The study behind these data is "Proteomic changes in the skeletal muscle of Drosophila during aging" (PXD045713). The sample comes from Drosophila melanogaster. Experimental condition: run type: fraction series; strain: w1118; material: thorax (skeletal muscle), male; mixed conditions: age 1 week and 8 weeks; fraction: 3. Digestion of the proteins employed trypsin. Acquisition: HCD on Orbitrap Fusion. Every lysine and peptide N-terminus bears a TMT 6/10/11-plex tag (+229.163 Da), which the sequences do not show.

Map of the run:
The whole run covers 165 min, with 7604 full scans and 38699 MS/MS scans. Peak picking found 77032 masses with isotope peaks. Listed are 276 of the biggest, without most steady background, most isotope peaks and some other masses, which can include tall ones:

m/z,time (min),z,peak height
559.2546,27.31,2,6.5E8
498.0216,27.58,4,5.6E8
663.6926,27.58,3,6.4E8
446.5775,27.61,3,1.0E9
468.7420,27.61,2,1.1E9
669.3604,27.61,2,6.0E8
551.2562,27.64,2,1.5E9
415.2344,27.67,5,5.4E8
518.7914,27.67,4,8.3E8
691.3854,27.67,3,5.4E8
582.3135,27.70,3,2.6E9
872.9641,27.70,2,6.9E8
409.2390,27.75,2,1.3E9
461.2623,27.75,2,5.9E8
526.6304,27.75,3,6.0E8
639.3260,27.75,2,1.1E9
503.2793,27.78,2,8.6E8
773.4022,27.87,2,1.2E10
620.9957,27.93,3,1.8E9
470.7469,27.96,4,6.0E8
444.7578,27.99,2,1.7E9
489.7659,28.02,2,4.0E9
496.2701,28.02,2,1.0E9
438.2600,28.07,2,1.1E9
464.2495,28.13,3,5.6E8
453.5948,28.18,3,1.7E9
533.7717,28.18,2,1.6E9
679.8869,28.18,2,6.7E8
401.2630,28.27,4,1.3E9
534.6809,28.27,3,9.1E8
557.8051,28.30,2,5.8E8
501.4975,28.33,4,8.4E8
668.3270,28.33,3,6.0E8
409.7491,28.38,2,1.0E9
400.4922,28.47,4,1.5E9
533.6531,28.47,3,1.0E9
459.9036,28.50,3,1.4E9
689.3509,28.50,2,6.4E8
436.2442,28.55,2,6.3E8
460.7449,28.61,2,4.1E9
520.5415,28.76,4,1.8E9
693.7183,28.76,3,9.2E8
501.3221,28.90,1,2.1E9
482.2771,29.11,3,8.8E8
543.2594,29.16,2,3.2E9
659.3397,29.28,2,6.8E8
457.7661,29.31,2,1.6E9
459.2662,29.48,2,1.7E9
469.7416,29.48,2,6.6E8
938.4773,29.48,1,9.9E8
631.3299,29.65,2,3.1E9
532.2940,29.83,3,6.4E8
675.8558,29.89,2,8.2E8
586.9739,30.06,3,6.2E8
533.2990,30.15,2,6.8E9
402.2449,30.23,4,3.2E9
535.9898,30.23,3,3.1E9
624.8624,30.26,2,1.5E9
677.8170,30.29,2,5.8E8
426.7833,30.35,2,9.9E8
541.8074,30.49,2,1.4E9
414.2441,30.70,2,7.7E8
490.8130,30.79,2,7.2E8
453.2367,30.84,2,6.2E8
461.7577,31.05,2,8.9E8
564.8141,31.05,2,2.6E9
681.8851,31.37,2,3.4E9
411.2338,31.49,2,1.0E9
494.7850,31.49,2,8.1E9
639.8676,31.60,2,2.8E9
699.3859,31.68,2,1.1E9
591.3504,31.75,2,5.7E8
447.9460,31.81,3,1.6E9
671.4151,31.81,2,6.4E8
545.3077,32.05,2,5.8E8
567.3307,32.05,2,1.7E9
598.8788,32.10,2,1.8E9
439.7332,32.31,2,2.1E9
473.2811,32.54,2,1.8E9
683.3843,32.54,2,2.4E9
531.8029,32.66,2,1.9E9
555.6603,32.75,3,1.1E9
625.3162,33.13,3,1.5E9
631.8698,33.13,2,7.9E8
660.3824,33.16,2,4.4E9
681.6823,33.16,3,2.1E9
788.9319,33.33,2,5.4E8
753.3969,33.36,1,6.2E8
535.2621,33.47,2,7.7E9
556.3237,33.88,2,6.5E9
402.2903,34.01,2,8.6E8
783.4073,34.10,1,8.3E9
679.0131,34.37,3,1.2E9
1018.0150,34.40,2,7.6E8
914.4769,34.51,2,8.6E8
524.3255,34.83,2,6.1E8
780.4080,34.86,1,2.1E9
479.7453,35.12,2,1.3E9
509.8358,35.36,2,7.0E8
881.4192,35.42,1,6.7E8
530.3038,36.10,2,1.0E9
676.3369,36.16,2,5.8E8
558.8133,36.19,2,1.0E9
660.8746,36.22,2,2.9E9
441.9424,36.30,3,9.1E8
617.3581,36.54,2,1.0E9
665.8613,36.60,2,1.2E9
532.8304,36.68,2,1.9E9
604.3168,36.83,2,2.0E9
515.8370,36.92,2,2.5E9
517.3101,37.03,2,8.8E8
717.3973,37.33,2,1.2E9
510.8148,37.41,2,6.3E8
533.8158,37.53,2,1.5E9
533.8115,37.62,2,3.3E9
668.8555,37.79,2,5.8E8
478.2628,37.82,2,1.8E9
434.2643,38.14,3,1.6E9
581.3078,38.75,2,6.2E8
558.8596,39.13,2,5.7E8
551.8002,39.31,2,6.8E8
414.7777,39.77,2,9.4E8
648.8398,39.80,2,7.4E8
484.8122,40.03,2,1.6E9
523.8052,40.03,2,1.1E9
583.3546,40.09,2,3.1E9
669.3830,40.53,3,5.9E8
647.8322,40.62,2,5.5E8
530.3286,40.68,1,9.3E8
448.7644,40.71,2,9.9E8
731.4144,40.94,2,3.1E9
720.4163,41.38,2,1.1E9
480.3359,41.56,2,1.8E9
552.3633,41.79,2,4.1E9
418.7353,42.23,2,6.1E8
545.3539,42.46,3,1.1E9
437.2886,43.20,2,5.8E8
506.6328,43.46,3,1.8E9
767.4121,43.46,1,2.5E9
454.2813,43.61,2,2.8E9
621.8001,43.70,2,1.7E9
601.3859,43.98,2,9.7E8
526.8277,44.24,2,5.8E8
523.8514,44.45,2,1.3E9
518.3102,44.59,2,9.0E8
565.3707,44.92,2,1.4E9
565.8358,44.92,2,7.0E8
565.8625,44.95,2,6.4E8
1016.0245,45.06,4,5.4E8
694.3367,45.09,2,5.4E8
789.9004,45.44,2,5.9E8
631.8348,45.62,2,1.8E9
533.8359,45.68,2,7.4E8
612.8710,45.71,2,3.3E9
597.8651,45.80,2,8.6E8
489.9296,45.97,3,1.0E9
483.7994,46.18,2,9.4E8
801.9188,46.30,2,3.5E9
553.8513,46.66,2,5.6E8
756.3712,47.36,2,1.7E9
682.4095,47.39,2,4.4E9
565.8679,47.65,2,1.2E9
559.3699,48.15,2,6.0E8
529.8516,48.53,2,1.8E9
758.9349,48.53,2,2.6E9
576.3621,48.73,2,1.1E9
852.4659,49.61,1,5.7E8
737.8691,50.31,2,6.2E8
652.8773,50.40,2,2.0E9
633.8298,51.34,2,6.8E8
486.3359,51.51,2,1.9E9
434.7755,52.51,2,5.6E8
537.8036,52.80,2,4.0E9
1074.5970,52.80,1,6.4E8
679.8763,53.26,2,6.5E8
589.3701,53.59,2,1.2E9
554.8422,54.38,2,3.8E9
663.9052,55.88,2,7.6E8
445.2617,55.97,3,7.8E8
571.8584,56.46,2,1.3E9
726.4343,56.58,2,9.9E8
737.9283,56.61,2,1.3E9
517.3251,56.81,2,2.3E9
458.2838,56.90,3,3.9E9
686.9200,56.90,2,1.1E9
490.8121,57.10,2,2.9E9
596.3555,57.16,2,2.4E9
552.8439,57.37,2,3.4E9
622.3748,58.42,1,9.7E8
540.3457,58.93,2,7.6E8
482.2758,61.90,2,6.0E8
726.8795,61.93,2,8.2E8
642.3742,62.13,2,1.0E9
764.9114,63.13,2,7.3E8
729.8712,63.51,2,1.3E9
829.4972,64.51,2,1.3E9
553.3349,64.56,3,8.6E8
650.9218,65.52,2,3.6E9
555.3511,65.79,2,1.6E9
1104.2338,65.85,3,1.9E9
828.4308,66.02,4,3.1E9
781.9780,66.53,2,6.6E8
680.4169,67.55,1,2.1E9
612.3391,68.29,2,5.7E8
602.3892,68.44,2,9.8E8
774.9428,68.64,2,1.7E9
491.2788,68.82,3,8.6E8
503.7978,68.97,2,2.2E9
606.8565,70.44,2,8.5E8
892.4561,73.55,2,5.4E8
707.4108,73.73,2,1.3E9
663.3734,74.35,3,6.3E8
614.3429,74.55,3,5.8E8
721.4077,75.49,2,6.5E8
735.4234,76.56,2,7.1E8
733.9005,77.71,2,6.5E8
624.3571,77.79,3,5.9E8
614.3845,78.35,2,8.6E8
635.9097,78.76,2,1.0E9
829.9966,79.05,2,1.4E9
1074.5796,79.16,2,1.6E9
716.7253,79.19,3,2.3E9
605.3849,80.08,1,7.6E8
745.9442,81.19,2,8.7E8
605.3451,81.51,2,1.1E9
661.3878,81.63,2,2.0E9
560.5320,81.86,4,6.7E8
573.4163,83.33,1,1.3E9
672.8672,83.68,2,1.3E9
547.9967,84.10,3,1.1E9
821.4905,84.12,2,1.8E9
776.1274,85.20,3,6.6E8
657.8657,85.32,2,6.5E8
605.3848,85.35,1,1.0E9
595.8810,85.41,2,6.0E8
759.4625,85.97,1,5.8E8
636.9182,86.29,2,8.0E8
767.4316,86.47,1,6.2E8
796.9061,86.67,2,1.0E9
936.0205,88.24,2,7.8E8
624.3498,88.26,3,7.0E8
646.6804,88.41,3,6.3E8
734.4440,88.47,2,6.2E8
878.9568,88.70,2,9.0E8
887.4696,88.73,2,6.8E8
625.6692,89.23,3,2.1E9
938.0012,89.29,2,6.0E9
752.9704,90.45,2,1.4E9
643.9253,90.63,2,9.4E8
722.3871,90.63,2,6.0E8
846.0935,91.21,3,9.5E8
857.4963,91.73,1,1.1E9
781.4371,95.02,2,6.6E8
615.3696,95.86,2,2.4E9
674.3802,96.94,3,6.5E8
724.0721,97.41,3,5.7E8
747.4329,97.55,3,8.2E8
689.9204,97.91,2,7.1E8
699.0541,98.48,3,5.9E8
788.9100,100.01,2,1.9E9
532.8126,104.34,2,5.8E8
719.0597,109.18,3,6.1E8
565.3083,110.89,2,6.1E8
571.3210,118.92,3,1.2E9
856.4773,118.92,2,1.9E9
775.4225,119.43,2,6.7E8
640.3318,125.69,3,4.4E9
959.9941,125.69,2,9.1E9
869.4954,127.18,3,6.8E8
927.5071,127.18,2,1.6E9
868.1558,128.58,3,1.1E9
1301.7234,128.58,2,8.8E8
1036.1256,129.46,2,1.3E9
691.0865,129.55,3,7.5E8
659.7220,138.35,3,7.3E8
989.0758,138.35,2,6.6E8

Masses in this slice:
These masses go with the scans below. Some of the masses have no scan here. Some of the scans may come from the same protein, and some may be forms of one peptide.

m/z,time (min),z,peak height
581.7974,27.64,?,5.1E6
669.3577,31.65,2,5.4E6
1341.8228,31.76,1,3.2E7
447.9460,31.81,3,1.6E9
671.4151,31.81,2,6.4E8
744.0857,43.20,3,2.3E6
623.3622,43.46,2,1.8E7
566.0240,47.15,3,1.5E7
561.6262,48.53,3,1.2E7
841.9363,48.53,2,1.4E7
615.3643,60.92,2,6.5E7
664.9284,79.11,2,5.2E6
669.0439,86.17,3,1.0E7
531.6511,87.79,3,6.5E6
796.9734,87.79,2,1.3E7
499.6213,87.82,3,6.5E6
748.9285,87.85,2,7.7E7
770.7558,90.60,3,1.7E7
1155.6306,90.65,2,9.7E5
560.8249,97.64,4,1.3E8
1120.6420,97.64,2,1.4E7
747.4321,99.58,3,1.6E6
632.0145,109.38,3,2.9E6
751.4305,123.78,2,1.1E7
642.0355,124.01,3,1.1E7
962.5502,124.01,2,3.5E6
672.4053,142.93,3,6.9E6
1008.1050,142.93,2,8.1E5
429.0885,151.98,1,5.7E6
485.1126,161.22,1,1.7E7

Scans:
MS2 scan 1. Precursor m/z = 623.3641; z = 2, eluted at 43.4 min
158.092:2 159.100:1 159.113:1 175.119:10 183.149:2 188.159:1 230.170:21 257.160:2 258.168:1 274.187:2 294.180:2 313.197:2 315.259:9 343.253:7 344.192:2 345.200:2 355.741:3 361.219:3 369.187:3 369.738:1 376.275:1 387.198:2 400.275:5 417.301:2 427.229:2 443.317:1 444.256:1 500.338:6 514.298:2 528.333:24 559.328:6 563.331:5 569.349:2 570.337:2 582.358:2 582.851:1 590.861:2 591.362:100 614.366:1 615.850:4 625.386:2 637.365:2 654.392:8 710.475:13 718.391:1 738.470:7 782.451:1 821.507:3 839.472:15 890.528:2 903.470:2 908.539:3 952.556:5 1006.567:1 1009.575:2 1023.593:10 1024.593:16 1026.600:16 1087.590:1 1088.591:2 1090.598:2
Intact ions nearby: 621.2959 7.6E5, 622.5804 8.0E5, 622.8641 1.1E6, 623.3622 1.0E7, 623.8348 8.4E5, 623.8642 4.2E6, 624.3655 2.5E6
Assigned peaks:
precursor-64^2+: 591.362
b3: 528.333
tag ion: 230.170
y8-64: 839.472
a5: 710.475
y1: 175.119
a1: 315.259
y6-64: 654.392
b5: 738.470
b1: 343.253
a3: 500.338
b2: 400.275
b7-64: 908.539
b6-64: 821.507
y3: 361.219
y2: 274.187
y1-17: 158.092
y3-17: 344.192
y2-17: 257.160
y8: 903.470
b4: 625.386
y4-64: 444.256
y7-64: 782.451
y6: 718.391
Best candidate: IGQPIM(+15.99)SVR, probability 0.99
Source protein: Large ribosomal subunit protein uL16 (RpL10, O61231)

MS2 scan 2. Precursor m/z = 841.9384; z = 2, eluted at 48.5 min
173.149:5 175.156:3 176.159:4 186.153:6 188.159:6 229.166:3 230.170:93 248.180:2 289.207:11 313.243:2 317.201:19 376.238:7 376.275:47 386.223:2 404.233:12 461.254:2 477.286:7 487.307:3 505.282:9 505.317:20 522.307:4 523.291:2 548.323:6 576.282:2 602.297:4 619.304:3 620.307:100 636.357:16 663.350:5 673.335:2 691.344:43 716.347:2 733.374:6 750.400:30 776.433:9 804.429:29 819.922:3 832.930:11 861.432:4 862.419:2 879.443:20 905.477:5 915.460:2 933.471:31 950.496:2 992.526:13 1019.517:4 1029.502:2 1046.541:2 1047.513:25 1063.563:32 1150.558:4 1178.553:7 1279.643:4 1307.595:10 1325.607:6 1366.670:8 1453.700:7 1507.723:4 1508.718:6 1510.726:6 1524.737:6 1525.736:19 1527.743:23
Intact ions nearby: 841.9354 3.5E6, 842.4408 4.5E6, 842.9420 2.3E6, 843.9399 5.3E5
Assigned peaks:
b4: 620.307
tag ion: 230.170
y1: 376.275
b5: 691.344
y7: 1063.563
b7: 933.471
y4: 750.400
b6: 804.429
b8: 1047.513
y2: 505.317
y5: 879.443
b1: 317.201
y3: 636.357
y6: 992.526
b2: 404.233
a1: 289.207
precursor-18^2+: 832.930
b10: 1307.595
a6: 776.433
b3: 505.282
y10: 1366.670
a2: 376.238
b9: 1178.553
a3: 477.286
y4-17: 733.374
a7: 905.477
a5: 663.350
b4-18: 602.297
y5-18: 861.432
y9: 1279.643
a8: 1019.517
a9: 1150.558
y2-18: 487.307
b8-18: 1029.502
b2-18: 386.223
b7-18: 915.460
y5-17: 862.419
y7-17: 1046.541
b5-18: 673.335
Best candidate: SSTDALENMEK, probability 0.99
Source protein: Probable prefoldin subunit 6 (Pfdn6, Q9VW56)

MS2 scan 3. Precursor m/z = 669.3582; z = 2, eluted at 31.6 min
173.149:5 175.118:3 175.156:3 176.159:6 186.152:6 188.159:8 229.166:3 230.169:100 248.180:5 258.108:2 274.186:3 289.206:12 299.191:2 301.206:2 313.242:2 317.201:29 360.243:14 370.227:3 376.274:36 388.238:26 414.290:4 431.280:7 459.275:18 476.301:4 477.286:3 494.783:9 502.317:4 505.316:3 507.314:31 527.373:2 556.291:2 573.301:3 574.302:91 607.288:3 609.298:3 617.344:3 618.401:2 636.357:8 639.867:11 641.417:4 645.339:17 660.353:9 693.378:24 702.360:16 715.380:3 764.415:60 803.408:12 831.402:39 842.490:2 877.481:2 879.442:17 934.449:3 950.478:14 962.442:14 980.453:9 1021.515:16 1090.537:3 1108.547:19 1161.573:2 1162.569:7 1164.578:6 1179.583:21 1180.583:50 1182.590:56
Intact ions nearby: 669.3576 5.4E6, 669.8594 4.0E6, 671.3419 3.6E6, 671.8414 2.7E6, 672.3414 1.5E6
Assigned peaks:
tag ion: 230.169
b4: 574.302
y5: 764.415
b7: 831.402
y1: 376.274
y2: 507.314
b1: 317.201
b2: 388.238
y4: 693.378
b3: 459.275
y6: 879.442
b5: 645.339
y8: 1021.515
b6: 702.360
y7: 950.478
b8: 962.442
a2: 360.243
a1: 289.206
a7: 803.408
precursor-18^2+: 660.353
y3: 636.357
a3: 431.280
b2-18: 370.227
a5: 617.344
a8: 934.449
AAD internal: 258.108
b4-18: 556.291
Best candidate: SAADAGEMK, probability 0.99
Source protein: POU domain protein CF1A (vvl, P16241)

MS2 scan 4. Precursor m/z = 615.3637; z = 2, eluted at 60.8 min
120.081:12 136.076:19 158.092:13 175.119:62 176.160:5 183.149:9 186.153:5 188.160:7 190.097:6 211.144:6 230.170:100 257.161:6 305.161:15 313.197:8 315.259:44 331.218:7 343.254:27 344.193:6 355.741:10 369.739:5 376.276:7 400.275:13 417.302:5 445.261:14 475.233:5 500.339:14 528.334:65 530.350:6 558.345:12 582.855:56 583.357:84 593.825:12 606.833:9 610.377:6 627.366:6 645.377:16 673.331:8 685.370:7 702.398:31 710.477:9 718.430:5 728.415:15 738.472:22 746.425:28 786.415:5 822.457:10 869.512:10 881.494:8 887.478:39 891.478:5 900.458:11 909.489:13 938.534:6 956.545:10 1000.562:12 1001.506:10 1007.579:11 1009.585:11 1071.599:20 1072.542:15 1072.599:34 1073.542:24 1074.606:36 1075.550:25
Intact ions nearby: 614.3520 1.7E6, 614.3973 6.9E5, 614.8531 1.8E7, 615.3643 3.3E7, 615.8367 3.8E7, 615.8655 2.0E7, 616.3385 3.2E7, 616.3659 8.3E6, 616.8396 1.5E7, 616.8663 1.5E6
Compared with scan 1, the neutral mass is about 16.00 Da lighter. Recurring here: that scan's b1, b2, b3, b5 and y1. Shifted by that mass: scan 1's y6 to 702.398, y8 to 887.478.
Assigned peaks:
tag ion: 230.170
b3: 528.334
y1: 175.119
a1: 315.259
y8: 887.478
y6: 702.398
b1: 343.254
b5: 738.472
a3: 500.339
y1-17: 158.092
b2: 400.275
b7: 956.545
b6: 869.512
a5: 710.477
y6-17: 685.370
y2-17: 257.161
y3-17: 344.193
b7-18: 938.534
y4-17: 475.233
Best candidate: IGQPIMSVR, probability 0.99
Source protein: Large ribosomal subunit protein uL16 (RpL10, O61231)
Likely interfering peptide: TNLSTYFR (2+), giving b2 445.261, b3 558.345, b4 645.377, y5 673.331, b5 746.425, y6 786.415, y7 900.458, b6 909.489

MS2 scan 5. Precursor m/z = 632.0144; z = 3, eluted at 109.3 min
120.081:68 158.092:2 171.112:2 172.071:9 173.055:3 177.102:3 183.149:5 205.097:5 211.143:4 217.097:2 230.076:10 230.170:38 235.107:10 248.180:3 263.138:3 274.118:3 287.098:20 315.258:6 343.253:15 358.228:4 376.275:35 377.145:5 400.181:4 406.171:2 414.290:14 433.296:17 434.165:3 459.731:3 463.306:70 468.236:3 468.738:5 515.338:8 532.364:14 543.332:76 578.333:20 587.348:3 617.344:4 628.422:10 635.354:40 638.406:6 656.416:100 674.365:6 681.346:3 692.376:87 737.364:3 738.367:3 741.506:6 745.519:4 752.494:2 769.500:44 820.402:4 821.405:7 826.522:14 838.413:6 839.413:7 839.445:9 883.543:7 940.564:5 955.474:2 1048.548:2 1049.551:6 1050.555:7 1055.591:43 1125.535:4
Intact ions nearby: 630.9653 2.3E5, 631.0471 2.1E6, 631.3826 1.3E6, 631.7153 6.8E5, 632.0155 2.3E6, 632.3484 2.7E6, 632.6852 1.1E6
Assigned peaks:
b4: 656.416
y5: 692.376
b3: 543.332
y2: 463.306
immonium F: 120.081
b5: 769.500
b9: 1055.591
y4: 635.354
tag ion: 230.170
y1: 376.275
y3: 578.333
GGGD internal: 287.098
b1: 343.253
b6: 826.522
b2: 414.290
a4: 628.422
GGD internal: 230.076
y6: 839.445
GGG internal: 172.071
a3: 515.338
b7: 883.543
b4-18: 638.406
y5-18: 674.365
a5: 741.506
a1: 315.258
b8: 940.564
GGDF internal: 377.145
FG internal: 205.097
y7-18^2+: 468.738
y10: 1125.535
y4-18: 617.344
FG-28 internal: 177.102
GD internal: 173.055
LG internal: 171.112
Best candidate: LAELLGGGDFGGDSK, probability 0.99
Source protein: carboxylesterase (clt, Q9W2F4)
Likely interfering peptide: YASEGTPLVLVVGK (3+), giving y2 433.296, y3 532.364, b5 737.364, b6 838.413, b8 1048.548

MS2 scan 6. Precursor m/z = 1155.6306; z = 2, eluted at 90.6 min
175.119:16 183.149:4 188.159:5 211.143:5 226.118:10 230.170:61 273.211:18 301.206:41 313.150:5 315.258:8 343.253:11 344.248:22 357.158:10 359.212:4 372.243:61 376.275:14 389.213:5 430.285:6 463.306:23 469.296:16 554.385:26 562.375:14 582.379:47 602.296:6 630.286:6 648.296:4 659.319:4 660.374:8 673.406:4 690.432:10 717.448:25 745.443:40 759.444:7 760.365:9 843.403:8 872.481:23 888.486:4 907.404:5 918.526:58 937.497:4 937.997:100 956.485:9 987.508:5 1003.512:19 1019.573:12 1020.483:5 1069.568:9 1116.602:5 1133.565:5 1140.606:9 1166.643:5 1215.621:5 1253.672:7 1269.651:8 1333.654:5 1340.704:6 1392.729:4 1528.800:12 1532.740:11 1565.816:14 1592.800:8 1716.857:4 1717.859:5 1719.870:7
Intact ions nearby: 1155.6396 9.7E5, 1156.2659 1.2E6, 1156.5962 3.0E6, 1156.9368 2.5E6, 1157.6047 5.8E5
Assigned peaks:
tag ion: 230.170
b2: 372.243
y6: 918.526
b4: 582.379
b1: 301.206
b5: 745.443
a4: 554.385
a5: 717.448
y2: 463.306
a2: 344.248
a1: 273.211
b3: 469.296
y12: 1565.816
y1: 376.275
y3: 562.375
y7: 1019.573
y4: 690.432
PMQ internal: 357.158
PQ internal: 226.118
y9: 1253.672
y10: 1340.704
PQS internal: 313.150
y8: 1166.643
PI internal: 211.143
PI-28 internal: 183.149
PQSSFT internal: 648.296
y4-17: 673.406
b11: 1392.729
Best candidate: AAPIYPQSSFTPMQVSK, probability 0.99
Source protein: Phytanoyl-CoA dioxygenase domain containing 1 (Phyhd1, Q9VGY8)

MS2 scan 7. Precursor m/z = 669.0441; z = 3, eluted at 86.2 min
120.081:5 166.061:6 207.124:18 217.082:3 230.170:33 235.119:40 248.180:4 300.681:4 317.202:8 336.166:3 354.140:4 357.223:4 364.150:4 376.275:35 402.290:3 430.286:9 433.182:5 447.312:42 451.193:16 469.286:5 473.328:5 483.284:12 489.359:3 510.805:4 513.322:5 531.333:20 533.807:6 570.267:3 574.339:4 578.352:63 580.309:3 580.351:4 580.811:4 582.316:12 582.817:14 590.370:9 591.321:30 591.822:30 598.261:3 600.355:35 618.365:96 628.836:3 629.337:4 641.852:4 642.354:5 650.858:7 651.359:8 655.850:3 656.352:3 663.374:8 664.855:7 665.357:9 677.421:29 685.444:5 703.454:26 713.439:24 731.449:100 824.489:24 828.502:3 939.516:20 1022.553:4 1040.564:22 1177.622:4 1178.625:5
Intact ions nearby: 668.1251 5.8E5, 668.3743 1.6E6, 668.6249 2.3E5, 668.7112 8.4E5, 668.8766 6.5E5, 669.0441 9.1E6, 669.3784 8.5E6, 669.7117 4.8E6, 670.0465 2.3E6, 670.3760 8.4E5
Assigned peaks:
b5: 731.449
b4: 618.365
y3: 578.352
y2: 447.312
PH internal: 235.119
b4-18: 600.355
y1: 376.275
tag ion: 230.170
b9^2+ iso1: 591.822
b9^2+: 591.321
y4: 677.421
a5: 703.454
y5: 824.489
b5-18: 713.439
y7: 1040.564
b3: 531.333
y6: 939.516
PH-28 internal: 207.124
PHTD internal: 451.193
b9-18^2+ iso1: 582.817
b9-18^2+: 582.316
b7^2+: 483.284
b10^2+ iso1: 665.357
a4: 590.370
b2: 430.286
precursor-17^3+: 663.374
b1: 317.202
b10^2+: 664.855
b8^2+: 533.807
y8 iso1: 1178.625
immonium F: 120.081
b3-18: 513.322
TDF internal: 364.150
y7-18: 1022.553
y8-18^2+ iso1: 580.811
HTD internal: 354.140
y8: 1177.622
y9-18^2+ iso1: 629.337
b10-18^2+ iso1: 656.352
PHT internal: 336.166
b6: 828.502
PHTDF internal: 598.261
b10-18^2+: 655.850
y8-18^2+: 580.309
y9-18^2+: 628.836
TD internal: 217.082
a2: 402.290
Best candidate: SLTSLPHTDFVMAK, probability 0.99
Source protein: Eukaryotic translation initiation factor 3 subunit K (eIF3k, Q9W2D9)

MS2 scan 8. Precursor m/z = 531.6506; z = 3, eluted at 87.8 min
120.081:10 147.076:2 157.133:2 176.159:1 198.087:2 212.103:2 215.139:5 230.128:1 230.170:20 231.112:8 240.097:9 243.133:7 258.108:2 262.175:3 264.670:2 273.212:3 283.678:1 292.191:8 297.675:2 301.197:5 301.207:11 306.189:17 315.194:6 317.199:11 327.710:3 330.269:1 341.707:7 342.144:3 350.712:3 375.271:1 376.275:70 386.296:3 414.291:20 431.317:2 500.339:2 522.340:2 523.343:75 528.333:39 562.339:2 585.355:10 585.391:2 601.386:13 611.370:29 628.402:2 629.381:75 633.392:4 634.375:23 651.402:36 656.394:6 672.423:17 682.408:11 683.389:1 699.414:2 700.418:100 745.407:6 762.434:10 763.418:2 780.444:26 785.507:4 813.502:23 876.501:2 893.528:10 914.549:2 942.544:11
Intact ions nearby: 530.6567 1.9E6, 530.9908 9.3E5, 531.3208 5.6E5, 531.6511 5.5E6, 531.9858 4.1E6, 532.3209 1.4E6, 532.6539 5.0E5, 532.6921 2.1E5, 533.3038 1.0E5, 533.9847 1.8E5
Assigned peaks:
b5: 700.418
y2: 523.343
b4: 629.381
y1: 376.275
b3: 528.333
y3: 651.402
b4-18: 611.370
y4: 780.444
b6: 813.502
y3-17: 634.375
tag ion: 230.170
b2: 414.291
a5: 672.423
a4: 601.386
b7: 942.544
b1: 301.207
b5-18: 682.408
immonium F: 120.081
y4-18: 762.434
y5: 893.528
EQ-18 internal: 240.097
LE internal: 243.133
LE-28 internal: 215.139
a6: 785.507
y3-18: 633.392
a1: 273.212
y2^2+: 262.175
a2: 386.296
EQ internal: 258.108
a3: 500.339
y4-17: 763.418
a7: 914.549
y5-17: 876.501
b5-17: 683.389
Best candidate: ALNTALEQFK, probability 0.99
Source protein: D-2-hydroxyglutarate dehydrogenase, mitochondrial (CG3835, A0A0F6QCQ6)

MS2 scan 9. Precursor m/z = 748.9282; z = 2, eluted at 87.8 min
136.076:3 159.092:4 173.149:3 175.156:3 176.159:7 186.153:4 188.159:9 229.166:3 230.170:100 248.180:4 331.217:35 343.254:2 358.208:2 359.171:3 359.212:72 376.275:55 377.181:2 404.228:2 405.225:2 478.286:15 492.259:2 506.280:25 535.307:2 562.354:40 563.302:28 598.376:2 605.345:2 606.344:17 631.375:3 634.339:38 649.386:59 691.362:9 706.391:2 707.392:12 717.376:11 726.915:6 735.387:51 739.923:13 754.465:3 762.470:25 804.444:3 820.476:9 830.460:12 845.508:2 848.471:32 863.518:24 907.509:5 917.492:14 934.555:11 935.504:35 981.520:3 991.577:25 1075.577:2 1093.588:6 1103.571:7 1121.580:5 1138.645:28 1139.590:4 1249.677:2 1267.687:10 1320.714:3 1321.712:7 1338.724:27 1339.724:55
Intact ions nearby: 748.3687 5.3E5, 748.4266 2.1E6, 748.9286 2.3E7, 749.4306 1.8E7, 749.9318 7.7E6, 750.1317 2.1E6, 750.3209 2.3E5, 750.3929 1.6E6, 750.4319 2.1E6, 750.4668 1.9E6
Assigned peaks:
tag ion: 230.170
b1: 359.212
y3: 649.386
y1: 376.275
b5: 735.387
y2: 562.354
b4: 634.339
a1: 331.217
b7: 935.504
b6: 848.471
b3: 563.302
y8: 1138.645
y7: 991.577
y4: 762.470
b2: 506.280
y5: 863.518
a4: 606.344
a2: 478.286
b7-18: 917.492
precursor-18^2+: 739.923
b6-18: 830.460
a5: 707.392
b5-18: 717.376
y6: 934.555
a6: 820.476
b8-18: 1103.571
a8: 1093.588
a7: 907.509
b8: 1121.580
immonium W: 159.092
y3-18: 631.375
a3: 535.307
y5-18: 845.508
FGAT internal: 377.181
Best candidate: EFGATLSWK, probability 0.99
Source protein: Eukaryotic translation initiation factor 3 subunit J (eIF3j, Q7K550)

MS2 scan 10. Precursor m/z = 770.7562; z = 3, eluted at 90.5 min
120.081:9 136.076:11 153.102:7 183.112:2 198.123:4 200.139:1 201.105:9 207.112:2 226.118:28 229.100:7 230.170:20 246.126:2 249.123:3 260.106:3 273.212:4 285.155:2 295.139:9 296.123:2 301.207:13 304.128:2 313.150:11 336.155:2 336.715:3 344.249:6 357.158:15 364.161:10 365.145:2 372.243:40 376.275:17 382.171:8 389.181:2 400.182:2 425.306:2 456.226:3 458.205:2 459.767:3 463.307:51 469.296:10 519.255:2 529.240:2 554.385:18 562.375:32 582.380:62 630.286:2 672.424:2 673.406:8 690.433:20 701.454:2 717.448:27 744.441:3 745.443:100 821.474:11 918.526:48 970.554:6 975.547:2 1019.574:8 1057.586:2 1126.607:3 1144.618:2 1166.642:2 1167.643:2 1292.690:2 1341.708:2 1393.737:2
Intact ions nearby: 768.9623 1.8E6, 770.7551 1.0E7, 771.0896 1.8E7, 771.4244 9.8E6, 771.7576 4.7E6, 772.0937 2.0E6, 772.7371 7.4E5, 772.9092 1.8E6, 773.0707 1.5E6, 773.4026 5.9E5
The same neutral mass as scan 6, in a different charge state and at about the same time. The peaks in common include scan 6's b5, y1, y2, y3, y4, y6, y7 and y8.
Assigned peaks:
b5: 745.443
b4: 582.380
y2: 463.307
y6: 918.526
b2: 372.243
y3: 562.375
PQ internal: 226.118
a5: 717.448
y4: 690.433
tag ion: 230.170
a4: 554.385
y1: 376.275
PMQ internal: 357.158
b1: 301.207
immonium Y: 136.076
PQS internal: 313.150
y5: 821.474
b3: 469.296
PQS-18 internal: 295.139
PM-28 internal: 201.105
immonium F: 120.081
y7: 1019.574
y4-17: 673.406
PM internal: 229.100
a2: 344.249
b7: 970.554
a1: 273.212
PQ-28 internal: 198.123
b9-18: 1126.607
FT internal: 249.123
MQ internal: 260.106
y6^2+: 459.767
PMQV internal: 456.226
y4-18^2+: 336.715
TPMQ internal: 458.205
b9: 1144.618
PQSS internal: 400.182
y4-18: 672.424
b8: 1057.586
y8 iso1: 1167.643
YPQ internal: 389.181
y8: 1166.642
SFT internal: 336.155
Best candidate: AAPIYPQSSFTPMQVSK, probability 0.99
Source protein: Phytanoyl-CoA dioxygenase domain containing 1 (Phyhd1, Q9VGY8)

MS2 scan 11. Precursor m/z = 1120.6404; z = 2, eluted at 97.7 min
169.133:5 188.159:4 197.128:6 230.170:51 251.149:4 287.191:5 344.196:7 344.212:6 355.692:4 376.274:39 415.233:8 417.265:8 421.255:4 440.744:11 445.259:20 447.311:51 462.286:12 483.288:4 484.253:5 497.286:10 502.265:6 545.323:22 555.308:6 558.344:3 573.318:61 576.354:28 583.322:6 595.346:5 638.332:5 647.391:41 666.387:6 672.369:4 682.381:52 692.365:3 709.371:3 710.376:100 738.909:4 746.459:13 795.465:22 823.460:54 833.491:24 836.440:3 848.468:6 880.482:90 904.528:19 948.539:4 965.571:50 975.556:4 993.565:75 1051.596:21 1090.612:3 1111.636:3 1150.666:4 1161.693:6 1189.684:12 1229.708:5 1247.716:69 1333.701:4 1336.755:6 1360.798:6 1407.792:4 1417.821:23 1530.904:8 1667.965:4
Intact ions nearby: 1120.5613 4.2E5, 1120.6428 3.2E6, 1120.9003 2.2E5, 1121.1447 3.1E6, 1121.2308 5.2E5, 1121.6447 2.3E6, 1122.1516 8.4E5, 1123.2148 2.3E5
Assigned peaks:
b5: 710.376
b7: 880.482
b8: 993.565
y10: 1247.716
b4: 573.318
b6: 823.460
a5: 682.381
tag ion: 230.170
y2: 447.311
a8: 965.571
y4: 647.391
y1: 376.274
y3: 576.354
y6: 833.491
y12: 1417.821
a4: 545.323
a6: 795.465
y8: 1051.596
b3: 445.259
y7: 904.528
y5: 746.459
b10: 1189.684
PVFA internal: 415.233
a3: 417.265
y13: 1530.904
PVF internal: 344.196
b11: 1336.755
b4-18: 555.308
y11: 1360.798
b2: 344.212
PVFAS internal: 502.265
PV internal: 197.128
a10: 1161.693
y10-18: 1229.708
PV-28 internal: 169.133
b10^2+: 595.346
b1: 287.191
HL internal: 251.149
y14: 1667.965
b13-18^2+: 738.909
b12: 1407.792
HLGL internal: 421.255
y9: 1150.666
b8-18: 975.556
precursor-18^2+: 1111.636
b9: 1090.612
b5-18: 692.365
y3-18: 558.344
Best candidate: GGTQHLGLPVFASVAEAK, probability 0.99
Source protein: Succinate--CoA ligase [ADP/GDP-forming] subunit alpha, mitochondrial (Scsalpha1, Q94522)

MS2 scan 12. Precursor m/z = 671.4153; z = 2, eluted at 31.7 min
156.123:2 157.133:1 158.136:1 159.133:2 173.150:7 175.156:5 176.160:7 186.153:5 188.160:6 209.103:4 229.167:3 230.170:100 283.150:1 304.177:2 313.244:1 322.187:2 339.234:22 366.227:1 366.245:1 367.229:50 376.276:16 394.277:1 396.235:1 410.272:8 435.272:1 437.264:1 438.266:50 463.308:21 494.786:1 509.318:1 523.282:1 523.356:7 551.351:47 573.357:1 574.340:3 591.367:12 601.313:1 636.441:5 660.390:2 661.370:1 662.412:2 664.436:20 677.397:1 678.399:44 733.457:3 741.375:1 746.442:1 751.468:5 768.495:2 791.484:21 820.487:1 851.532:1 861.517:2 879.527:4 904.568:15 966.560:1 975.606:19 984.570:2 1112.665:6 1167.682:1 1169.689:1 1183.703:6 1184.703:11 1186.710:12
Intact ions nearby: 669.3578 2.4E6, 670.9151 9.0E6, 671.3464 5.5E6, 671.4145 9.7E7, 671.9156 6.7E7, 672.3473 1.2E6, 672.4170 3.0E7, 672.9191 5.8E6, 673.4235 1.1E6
Assigned peaks:
tag ion: 230.170
b1: 367.229
b2: 438.266
b3: 551.351
y4: 678.399
a1: 339.234
y2: 463.308
y5: 791.484
b4: 664.436
y7: 975.606
y1: 376.276
y6: 904.568
y3: 591.367
a2: 410.272
a3: 523.356
a4: 636.441
b5: 751.468
b6: 879.527
y3-17: 574.340
b5-18: 733.457
y4-18: 660.390
precursor-18^2+: 662.412
b6-18: 861.517
b7: 966.560
y4-17: 661.370
y3-18: 573.357
a6: 851.532
Best candidate: HALISQSK, probability 0.99
Source protein: Succinate--CoA ligase [ADP/GDP-forming] subunit alpha, mitochondrial (Scsalpha1, Q94522)

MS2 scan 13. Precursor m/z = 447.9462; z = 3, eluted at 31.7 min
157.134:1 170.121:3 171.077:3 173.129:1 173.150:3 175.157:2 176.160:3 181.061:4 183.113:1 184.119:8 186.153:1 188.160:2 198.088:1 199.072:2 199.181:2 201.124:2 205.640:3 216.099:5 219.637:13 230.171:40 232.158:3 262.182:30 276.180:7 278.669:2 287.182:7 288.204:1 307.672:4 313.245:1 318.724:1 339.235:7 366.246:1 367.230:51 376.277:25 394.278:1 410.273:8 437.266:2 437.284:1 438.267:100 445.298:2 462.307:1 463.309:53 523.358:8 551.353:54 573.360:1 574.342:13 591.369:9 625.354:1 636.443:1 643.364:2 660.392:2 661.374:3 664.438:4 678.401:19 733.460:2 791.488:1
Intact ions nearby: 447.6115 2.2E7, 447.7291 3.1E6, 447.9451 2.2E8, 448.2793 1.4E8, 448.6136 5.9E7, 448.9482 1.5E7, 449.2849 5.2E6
Same neutral mass as scan 12, in a different charge state and at about the same time. Shared peaks include that scan's b2, b3, b4, y1, y2, y3, y4 and y5.
Assigned peaks:
b2: 438.267
b3: 551.353
y2: 463.309
b1: 367.230
tag ion: 230.171
y1: 376.277
y4: 678.401
b2^2+: 219.637
y3-17: 574.342
y3: 591.369
a2: 410.273
b1^2+: 184.119
a3: 523.358
y3-18^2+: 287.182
a1: 339.235
b3^2+: 276.180
SQ internal: 216.099
b4: 664.438
y2^2+: 232.158
y4-17: 661.374
y4-18: 660.392
IS internal: 201.124
b5-18: 733.460
y2-18: 445.298
y3-18: 573.360
a4: 636.443
IS-28 internal: 173.129
SQ-18 internal: 198.088
y5: 791.488
IS-18 internal: 183.113
Best candidate: HALISQSK, probability 0.99
Source protein: Succinate--CoA ligase [ADP/GDP-forming] subunit alpha, mitochondrial (Scsalpha1, Q94522)

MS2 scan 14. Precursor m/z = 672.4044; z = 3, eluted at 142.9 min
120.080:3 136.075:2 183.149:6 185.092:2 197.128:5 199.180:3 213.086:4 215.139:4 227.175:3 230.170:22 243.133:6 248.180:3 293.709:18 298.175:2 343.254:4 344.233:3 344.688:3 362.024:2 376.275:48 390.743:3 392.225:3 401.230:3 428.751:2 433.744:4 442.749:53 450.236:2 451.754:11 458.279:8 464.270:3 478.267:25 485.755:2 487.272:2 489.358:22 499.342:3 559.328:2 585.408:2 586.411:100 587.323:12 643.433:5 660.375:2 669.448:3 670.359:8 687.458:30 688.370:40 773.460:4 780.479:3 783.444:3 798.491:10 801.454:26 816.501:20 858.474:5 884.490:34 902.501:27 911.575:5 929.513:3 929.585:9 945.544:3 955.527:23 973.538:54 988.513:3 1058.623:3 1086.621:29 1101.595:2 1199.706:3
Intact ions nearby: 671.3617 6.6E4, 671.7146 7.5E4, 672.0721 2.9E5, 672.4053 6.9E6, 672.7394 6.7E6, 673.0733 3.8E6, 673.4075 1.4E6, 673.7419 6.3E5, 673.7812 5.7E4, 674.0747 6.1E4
Assigned peaks:
y3: 586.411
b7: 973.538
y1: 376.275
b4: 688.370
b6-18: 884.490
y4: 687.458
b8: 1086.621
b6: 902.501
b5: 801.454
b7-18: 955.527
y2: 489.358
tag ion: 230.170
y5: 816.501
y3^2+: 293.709
b3: 587.323
y5-18: 798.491
y6: 929.585
b2: 458.279
b4-18: 670.359
LE internal: 243.133
TL-18 internal: 197.128
y6-18: 911.575
b1: 343.254
a5: 773.460
TL internal: 215.139
LL internal: 227.175
LL-28 internal: 199.180
a8: 1058.623
y4^2+: 344.233
a7: 945.544
b5-18: 783.444
y4-18: 669.448
b9: 1199.706
a4: 660.375
a3: 559.328
Best candidate: IDETLTALLETPLK, probability 0.99
Source protein: E3 ubiquitin-protein ligase listerin (Ltn1, Q9VW09)

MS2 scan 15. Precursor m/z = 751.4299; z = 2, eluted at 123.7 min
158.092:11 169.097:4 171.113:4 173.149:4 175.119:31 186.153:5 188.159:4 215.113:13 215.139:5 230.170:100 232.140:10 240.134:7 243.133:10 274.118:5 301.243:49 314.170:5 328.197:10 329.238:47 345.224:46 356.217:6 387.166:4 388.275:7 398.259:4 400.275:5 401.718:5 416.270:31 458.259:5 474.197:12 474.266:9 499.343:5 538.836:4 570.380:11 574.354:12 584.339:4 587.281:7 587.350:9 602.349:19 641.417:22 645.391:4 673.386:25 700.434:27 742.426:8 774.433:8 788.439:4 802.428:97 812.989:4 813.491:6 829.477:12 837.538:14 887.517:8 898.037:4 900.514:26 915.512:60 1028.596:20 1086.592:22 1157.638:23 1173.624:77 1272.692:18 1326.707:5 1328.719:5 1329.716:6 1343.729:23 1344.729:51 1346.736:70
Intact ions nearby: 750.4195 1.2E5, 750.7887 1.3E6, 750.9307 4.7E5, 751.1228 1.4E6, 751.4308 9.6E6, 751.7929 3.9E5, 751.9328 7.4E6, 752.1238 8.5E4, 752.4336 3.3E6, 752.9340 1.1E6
Assigned peaks:
tag ion: 230.170
b5: 802.428
y10: 1173.624
b6: 915.512
a1: 301.243
b1: 329.238
y3: 345.224
b2: 416.270
y1: 175.119
y6: 700.434
y8: 900.514
b4: 673.386
b8: 1157.638
y9: 1086.592
b7: 1028.596
b3: 602.349
y2-17: 215.113
y7: 829.477
SWAE internal: 474.197
a3: 574.354
y1-17: 158.092
EI internal: 243.133
y2: 232.140
y3-17: 328.197
y5: 587.350
y4: 474.266
a5: 774.433
precursor-18^2+: 742.426
a6: 887.517
a2: 388.275
EII internal: 356.217
SW internal: 274.118
EI-28 internal: 215.139
AEI internal: 314.170
WAE internal: 387.166
b3-18: 584.339
a4: 645.391
LG internal: 171.113
b2-18: 398.259
Best candidate: VSWAEIIELGR, probability 0.99
Source protein: Fatty acyl-CoA reductase (Dmel\CG1441, Q7K3T3)

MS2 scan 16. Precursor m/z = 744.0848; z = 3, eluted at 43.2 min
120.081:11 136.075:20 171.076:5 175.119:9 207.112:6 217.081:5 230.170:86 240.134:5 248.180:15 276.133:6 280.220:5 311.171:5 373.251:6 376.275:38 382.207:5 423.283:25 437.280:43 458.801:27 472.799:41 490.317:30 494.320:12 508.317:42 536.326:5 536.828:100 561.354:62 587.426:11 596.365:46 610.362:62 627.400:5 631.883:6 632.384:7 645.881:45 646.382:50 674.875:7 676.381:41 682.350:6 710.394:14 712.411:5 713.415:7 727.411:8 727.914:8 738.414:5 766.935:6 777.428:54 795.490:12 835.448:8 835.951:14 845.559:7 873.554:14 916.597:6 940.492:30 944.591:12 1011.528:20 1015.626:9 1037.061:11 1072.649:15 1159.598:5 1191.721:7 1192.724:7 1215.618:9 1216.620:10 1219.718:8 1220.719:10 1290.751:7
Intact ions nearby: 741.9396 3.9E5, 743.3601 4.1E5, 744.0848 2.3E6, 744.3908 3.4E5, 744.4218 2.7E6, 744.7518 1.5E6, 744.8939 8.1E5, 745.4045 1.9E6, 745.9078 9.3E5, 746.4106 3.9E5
Assigned peaks:
b7^2+: 536.828
tag ion: 230.170
b8^2+: 610.362
y3: 561.354
y5: 777.428
b9^2+ iso1: 646.382
b9^2+: 645.881
b4^2+: 437.280
b6^2+: 508.317
y4: 676.381
b5^2+: 472.799
y1: 376.275
y2: 490.317
y6: 940.492
immonium Y: 136.075
y7: 1011.528
b7: 1072.649
b12^2+ iso1: 835.951
b4: 873.554
b5: 944.591
immonium F: 120.081
b1: 587.426
b8 iso1: 1220.719
y9 iso1: 1216.620
y9: 1215.618
b6: 1015.626
b10^2+ iso1: 727.914
b8: 1219.718
b12^2+: 835.448
b10^2+: 727.411
a4: 845.559
a8 iso1: 1192.724
b9: 1290.751
a8: 1191.721
b3^2+: 373.251
AGF internal: 276.133
a5: 916.597
precursor-17^3+: 738.414
TD internal: 217.081
Best candidate: KTGQAAGFAYTDANK, probability 0.99
Source protein: Cytochrome c-2 (Cyt-c-p, P84029)

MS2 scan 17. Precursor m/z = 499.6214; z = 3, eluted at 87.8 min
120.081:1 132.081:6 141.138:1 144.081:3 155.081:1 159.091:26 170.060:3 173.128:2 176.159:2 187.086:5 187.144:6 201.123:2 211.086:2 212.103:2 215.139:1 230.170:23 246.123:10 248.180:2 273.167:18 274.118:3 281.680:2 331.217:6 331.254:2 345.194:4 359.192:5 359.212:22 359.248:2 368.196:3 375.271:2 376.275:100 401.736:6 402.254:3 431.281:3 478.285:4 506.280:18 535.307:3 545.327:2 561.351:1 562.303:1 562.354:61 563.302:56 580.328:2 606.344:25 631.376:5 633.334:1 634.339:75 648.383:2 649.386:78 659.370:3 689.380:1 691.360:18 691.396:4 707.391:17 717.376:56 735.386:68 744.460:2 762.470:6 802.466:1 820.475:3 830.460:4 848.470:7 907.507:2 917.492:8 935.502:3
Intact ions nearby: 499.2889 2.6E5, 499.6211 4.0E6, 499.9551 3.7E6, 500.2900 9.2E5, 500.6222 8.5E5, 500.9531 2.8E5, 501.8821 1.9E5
Same neutral mass as scan 9, in a different charge state and at about the same time. The peaks in common include that scan's b4, b5, b6, b7, y1, y2, y3 and y4.
Assigned peaks:
y1: 376.275
y3: 649.386
b4: 634.339
b5: 735.386
y2: 562.354
b3: 563.302
b5-18: 717.376
immonium W: 159.091
a4: 606.344
tag ion: 230.170
b1: 359.212
y2-17^2+: 273.167
b2: 506.280
a5: 707.391
SW-28 internal: 246.123
b7-18: 917.492
b6: 848.470
y4: 762.470
TL-28 internal: 187.144
a1: 331.217
y3-18: 631.376
a2: 478.285
b6-18: 830.460
b7: 935.502
SW internal: 274.118
a6: 820.475
a3: 535.307
LS internal: 201.123
y1-17: 359.248
y4-18: 744.460
y2^2+: 281.680
y2-17: 545.327
LS-28 internal: 173.128
a7: 907.507
TL internal: 215.139
immonium F: 120.081
Best candidate: EFGATLSWK, probability 0.99
Source protein: Eukaryotic translation initiation factor 3 subunit J (eIF3j, Q7K550)

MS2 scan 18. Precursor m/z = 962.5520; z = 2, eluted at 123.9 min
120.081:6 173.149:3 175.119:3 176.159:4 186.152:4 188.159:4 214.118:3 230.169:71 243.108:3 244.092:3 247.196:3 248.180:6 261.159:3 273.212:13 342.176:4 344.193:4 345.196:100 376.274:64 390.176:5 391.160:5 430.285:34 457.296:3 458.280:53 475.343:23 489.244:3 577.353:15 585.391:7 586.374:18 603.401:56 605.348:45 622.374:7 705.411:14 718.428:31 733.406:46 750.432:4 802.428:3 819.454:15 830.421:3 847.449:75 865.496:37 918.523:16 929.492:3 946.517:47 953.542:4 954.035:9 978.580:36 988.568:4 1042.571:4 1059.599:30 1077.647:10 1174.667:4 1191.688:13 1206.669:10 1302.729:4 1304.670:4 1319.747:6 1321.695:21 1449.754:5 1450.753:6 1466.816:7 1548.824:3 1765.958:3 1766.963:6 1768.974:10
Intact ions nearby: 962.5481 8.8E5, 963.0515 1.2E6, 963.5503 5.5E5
Assigned peaks:
b1: 345.196
b5: 847.449
tag ion: 230.169
y1: 376.274
y3: 603.401
b2: 458.280
b6: 946.517
b4: 733.406
b3: 605.348
y5: 865.496
y6: 978.580
a2: 430.285
y4: 718.428
b7: 1059.599
y2: 475.343
b9: 1321.695
y3-17: 586.374
a6: 918.523
a3: 577.353
a5: 819.454
a4: 705.411
y8: 1191.688
y7: 1077.647
b8: 1206.669
precursor-17^2+: 954.035
y10: 1466.816
y3-18: 585.391
y9: 1319.747
b10 iso1: 1450.753
immonium F: 120.081
FDQ internal: 391.160
b10: 1449.754
FQN internal: 390.176
b9-17: 1304.670
y9-17: 1302.729
precursor-18^2+: 953.542
b7-17: 1042.571
y8-17: 1174.667
QNV internal: 342.176
b11: 1548.824
FQNV internal: 489.244
QN internal: 243.108
IF internal: 261.159
b6-17: 929.492
DQ internal: 244.092
NV internal: 214.118
b5-17: 830.421
Best candidate: DIFQNVLFDQVK, probability 0.99
Source protein: Fatty acyl-CoA reductase (Dmel\CG1441, Q7K3T3)

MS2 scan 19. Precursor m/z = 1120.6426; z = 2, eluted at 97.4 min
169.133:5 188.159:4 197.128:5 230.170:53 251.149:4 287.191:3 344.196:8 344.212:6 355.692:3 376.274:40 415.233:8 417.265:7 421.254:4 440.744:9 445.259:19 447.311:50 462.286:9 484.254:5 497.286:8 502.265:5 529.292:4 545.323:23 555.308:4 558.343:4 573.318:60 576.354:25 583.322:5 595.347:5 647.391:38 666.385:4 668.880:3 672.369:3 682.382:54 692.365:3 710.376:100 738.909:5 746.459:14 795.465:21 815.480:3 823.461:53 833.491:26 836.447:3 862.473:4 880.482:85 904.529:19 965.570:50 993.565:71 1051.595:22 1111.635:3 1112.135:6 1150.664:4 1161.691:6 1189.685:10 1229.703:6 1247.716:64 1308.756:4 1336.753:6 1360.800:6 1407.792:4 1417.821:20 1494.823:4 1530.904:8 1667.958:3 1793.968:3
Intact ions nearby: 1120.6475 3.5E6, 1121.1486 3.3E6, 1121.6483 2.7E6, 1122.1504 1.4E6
The same precursor as scan 11 and at about the same time. Recurring here: scan 11's y7, y8, y9, y10, y11, y12, y13 and y14.
Assigned peaks:
b5: 710.376
b7: 880.482
b8: 993.565
y10: 1247.716
b4: 573.318
a5: 682.382
b6: 823.461
tag ion: 230.170
a8: 965.570
y2: 447.311
y1: 376.274
y4: 647.391
y6: 833.491
y3: 576.354
a4: 545.323
y8: 1051.595
a6: 795.465
y12: 1417.821
b3: 445.259
y7: 904.529
y5: 746.459
b10: 1189.685
PVF internal: 344.196
PVFA internal: 415.233
y13: 1530.904
a3: 417.265
b11: 1336.753
y11: 1360.800
a10: 1161.691
b2: 344.212
y10-18: 1229.703
precursor-17^2+: 1112.135
PVFAS internal: 502.265
PV internal: 197.128
b13-18^2+: 738.909
PV-28 internal: 169.133
b10^2+: 595.347
b12: 1407.792
y9: 1150.664
HLGL internal: 421.254
y3-18: 558.343
b13: 1494.823
a11: 1308.756
b7-18: 862.473
HL internal: 251.149
b4-18: 555.308
b11^2+: 668.880
b1: 287.191
y6-18: 815.480
y14: 1667.958
b16: 1793.968
precursor-18^2+: 1111.635
b5-18: 692.365
Best candidate: GGTQHLGLPVFASVAEAK, probability 0.99
Source protein: Succinate--CoA ligase [ADP/GDP-forming] subunit alpha, mitochondrial (Scsalpha1, Q94522)

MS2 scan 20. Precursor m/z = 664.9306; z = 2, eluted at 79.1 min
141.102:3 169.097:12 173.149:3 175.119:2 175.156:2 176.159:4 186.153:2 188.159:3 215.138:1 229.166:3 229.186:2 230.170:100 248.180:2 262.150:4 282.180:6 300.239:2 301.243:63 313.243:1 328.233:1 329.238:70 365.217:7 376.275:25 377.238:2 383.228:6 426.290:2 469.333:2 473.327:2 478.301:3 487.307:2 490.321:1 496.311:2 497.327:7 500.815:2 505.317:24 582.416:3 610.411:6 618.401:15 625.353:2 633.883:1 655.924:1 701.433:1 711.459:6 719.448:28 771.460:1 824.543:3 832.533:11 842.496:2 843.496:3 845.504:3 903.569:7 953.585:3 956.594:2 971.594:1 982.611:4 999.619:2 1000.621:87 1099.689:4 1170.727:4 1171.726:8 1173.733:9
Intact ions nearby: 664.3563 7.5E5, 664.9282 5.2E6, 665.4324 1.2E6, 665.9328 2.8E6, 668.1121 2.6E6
Assigned peaks:
tag ion: 230.170
y7: 1000.621
b1: 329.238
a1: 301.243
y4: 719.448
y1: 376.275
y2: 505.317
y3: 618.401
PA internal: 169.097
y5: 832.533
b3: 497.327
y6: 903.569
PAI internal: 282.180
b4: 610.411
PAIT internal: 383.228
b5: 711.459
y7-18: 982.611
PA-28 internal: 141.102
b7: 953.585
a4: 582.416
b6: 824.543
b2: 426.290
a3: 469.333
y2-18: 487.307
PAITIE internal: 625.353
y7^2+: 500.815
PAITI internal: 496.311
IT internal: 215.138
precursor-18^2+: 655.924
y4-18: 701.433
Best candidate: VPAITIEK, probability 0.98
Source protein: Farmer, isoform H (frm, B7Z0B9)

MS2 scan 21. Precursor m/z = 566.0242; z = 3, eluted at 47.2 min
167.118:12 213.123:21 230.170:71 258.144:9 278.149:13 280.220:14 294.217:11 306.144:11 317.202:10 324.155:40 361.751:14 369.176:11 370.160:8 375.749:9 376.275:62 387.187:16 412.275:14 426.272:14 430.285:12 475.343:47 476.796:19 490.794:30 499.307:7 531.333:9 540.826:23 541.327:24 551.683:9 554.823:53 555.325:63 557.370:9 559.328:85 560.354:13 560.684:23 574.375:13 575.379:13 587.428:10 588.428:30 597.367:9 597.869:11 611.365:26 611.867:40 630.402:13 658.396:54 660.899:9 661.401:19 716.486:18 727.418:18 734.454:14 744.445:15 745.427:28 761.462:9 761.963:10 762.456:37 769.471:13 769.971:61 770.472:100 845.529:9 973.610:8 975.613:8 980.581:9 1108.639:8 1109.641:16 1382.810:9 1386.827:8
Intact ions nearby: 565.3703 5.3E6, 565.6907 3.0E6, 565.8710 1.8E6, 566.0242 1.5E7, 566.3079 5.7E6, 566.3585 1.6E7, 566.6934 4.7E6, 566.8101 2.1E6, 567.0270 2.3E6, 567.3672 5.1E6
Assigned peaks:
tag ion: 230.170
y7^2+: 555.325
y1: 376.275
b5^2+: 554.823
y2: 475.343
b4^2+: 490.794
y3: 588.428
b6^2+: 611.365
precursor-17^3+ iso1: 560.684
y4: 716.486
y7: 1109.641
b3^2+: 426.272
precursor-17^3+: 560.354
b1^2+: 294.217
b1: 587.428
b2^2+: 375.749
y5: 845.529
b7^2+: 660.899
b4: 980.581
b5: 1108.639
Best candidate: KYTEQLVK, probability 0.99
Source protein: NADH dehydrogenase (Ubiquinone) 13 kDa B subunit (ND-13B, Q9VTB4)

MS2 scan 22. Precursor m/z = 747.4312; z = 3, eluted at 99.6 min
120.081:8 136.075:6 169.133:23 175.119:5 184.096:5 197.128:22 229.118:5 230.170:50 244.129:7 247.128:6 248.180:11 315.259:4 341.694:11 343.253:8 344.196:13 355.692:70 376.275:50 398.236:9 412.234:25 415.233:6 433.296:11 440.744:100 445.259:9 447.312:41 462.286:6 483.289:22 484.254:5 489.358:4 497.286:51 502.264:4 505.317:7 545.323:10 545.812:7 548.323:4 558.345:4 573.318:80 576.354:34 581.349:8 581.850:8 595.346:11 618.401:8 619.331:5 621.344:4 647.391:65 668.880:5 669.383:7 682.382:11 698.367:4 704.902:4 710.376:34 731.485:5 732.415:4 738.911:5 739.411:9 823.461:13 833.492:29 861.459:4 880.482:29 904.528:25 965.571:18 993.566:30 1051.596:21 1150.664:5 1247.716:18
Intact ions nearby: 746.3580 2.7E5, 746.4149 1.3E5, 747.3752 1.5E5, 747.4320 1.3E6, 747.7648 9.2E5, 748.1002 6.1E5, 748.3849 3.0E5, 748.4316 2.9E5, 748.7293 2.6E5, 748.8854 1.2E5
Same neutral mass as scan 19, in a different charge state, but 2 min later. The peaks in common include that scan's y2, y3, y4, y6, y7, y8, y9 and y10.
Assigned peaks:
b7^2+: 440.744
b4: 573.318
b5^2+: 355.692
y4: 647.391
b8^2+: 497.286
y1: 376.275
tag ion: 230.170
y2: 447.312
y3: 576.354
b5: 710.376
b8: 993.566
y6: 833.492
b7: 880.482
y7: 904.528
b6^2+: 412.234
PV-28 internal: 169.133
PV internal: 197.128
y8: 1051.596
a8: 965.571
y10: 1247.716
b6: 823.461
PVF internal: 344.196
b10^2+: 595.346
a5: 682.382
a4: 545.323
b3: 445.259
immonium F: 120.081
b11^2+ iso1: 669.383
b9^2+: 545.812
PVFA internal: 415.233
y9: 1150.664
b11^2+: 668.880
b13-18^2+: 738.911
PVFAS internal: 502.264
y3-18: 558.345
Best candidate: GGTQHLGLPVFASVAEAK, probability 0.99
Source protein: Succinate--CoA ligase [ADP/GDP-forming] subunit alpha, mitochondrial (Scsalpha1, Q94522)

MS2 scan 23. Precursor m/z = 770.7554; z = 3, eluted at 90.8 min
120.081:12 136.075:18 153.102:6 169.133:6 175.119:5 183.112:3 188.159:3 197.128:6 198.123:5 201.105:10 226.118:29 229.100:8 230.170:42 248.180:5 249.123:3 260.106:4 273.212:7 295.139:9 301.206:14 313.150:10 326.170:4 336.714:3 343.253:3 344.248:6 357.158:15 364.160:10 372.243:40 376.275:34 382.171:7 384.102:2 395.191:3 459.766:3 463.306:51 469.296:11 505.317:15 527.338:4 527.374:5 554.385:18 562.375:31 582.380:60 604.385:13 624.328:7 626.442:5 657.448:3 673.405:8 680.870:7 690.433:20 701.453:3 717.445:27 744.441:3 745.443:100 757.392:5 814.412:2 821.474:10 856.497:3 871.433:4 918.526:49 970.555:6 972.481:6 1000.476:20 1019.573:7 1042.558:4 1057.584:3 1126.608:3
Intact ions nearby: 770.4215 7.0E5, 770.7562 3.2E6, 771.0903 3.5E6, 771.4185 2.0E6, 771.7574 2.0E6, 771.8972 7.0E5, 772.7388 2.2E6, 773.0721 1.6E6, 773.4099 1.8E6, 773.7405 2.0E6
Same neutral mass as scan 6, in a different charge state and at about the same time. The peaks in common include that scan's b4, b5, y1, y2, y3, y4, y6 and y7.
Assigned peaks:
b5: 745.443
b4: 582.380
y2: 463.306
y6: 918.526
tag ion: 230.170
b2: 372.243
y1: 376.275
y3: 562.375
PQ internal: 226.118
a5: 717.445
y4: 690.433
a4: 554.385
immonium Y: 136.075
PMQ internal: 357.158
b1: 301.206
immonium F: 120.081
b3: 469.296
PQS internal: 313.150
y5: 821.474
PM-28 internal: 201.105
PQS-18 internal: 295.139
PM internal: 229.100
y4-17: 673.405
y7: 1019.573
a1: 273.212
a2: 344.248
b7: 970.555
PQ-28 internal: 198.123
MQ internal: 260.106
FT internal: 249.123
b9-18: 1126.608
b8: 1057.584
y4-18^2+: 336.714
y6^2+: 459.766
Best candidate: AAPIYPQSSFTPMQVSK, probability 0.99
Source protein: Phytanoyl-CoA dioxygenase domain containing 1 (Phyhd1, Q9VGY8)

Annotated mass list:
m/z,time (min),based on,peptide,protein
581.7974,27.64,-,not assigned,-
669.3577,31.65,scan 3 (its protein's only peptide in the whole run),SAADAGEMK,vvl (rests on one peptide)
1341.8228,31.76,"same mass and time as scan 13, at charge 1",HALISQSK,Scsalpha1
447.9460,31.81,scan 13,HALISQSK,Scsalpha1
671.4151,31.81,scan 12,HALISQSK,Scsalpha1
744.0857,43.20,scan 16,KTGQAAGFAYTDANK,Cyt-c-p
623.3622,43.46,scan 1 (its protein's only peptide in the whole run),IGQPIM(+15.99)SVR,RpL10 (rests on one peptide)
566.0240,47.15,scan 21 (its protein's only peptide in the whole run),KYTEQLVK,ND-13B (rests on one peptide)
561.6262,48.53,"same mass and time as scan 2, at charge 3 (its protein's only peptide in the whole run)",SSTDALENMEK,Pfdn6 (rests on one peptide)
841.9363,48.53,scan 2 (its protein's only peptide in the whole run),SSTDALENMEK,Pfdn6 (rests on one peptide)
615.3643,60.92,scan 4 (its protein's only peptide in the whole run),IGQPIMSVR,RpL10 (rests on one peptide)
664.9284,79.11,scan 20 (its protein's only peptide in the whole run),VPAITIEK,frm (rests on one peptide)
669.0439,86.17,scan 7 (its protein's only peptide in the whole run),SLTSLPHTDFVMAK,eIF3k (rests on one peptide)
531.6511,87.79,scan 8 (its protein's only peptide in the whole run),ALNTALEQFK,"D-2-hydroxyglutarate dehydrogenase, mitochondrial (A0A0F6QCQ6) (rests on one peptide)"
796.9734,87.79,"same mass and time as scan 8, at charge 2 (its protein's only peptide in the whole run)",ALNTALEQFK,"D-2-hydroxyglutarate dehydrogenase, mitochondrial (A0A0F6QCQ6) (rests on one peptide)"
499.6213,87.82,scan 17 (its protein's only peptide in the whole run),EFGATLSWK,eIF3j (rests on one peptide)
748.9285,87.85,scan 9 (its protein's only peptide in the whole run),EFGATLSWK,eIF3j (rests on one peptide)
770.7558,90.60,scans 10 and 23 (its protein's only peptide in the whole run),AAPIYPQSSFTPMQVSK,Phyhd1 (rests on one peptide)
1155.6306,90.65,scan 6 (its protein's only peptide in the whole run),AAPIYPQSSFTPMQVSK,Phyhd1 (rests on one peptide)
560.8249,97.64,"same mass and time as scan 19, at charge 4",GGTQHLGLPVFASVAEAK,Scsalpha1
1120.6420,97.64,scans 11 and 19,GGTQHLGLPVFASVAEAK,Scsalpha1
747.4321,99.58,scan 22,GGTQHLGLPVFASVAEAK,Scsalpha1
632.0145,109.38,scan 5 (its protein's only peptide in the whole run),LAELLGGGDFGGDSK,clt (rests on one peptide)
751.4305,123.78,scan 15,VSWAEIIELGR,Fatty acyl-CoA reductase (Q7K3T3)
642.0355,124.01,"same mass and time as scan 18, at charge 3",DIFQNVLFDQVK,Fatty acyl-CoA reductase (Q7K3T3)
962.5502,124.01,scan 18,DIFQNVLFDQVK,Fatty acyl-CoA reductase (Q7K3T3)
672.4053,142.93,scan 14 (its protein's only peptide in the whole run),IDETLTALLETPLK,Ltn1 (rests on one peptide)
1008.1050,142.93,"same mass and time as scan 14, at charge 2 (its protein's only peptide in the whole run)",IDETLTALLETPLK,Ltn1 (rests on one peptide)
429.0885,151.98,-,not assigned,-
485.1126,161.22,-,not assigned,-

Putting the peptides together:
- Scans 11, 12, 13, 19 and 22: 2 peptides of Succinate--CoA ligase [ADP/GDP-forming] subunit alpha, mitochondrial (Scsalpha1, Q94522). These scans cover residues 73-90 and 139-146 of its 328 residues.
- Scans 15 and 18: 2 peptides of Fatty acyl-CoA reductase (Dmel\CG1441, Q7K3T3). These scans cover residues 82-93 and 340-350 of its 517 residues.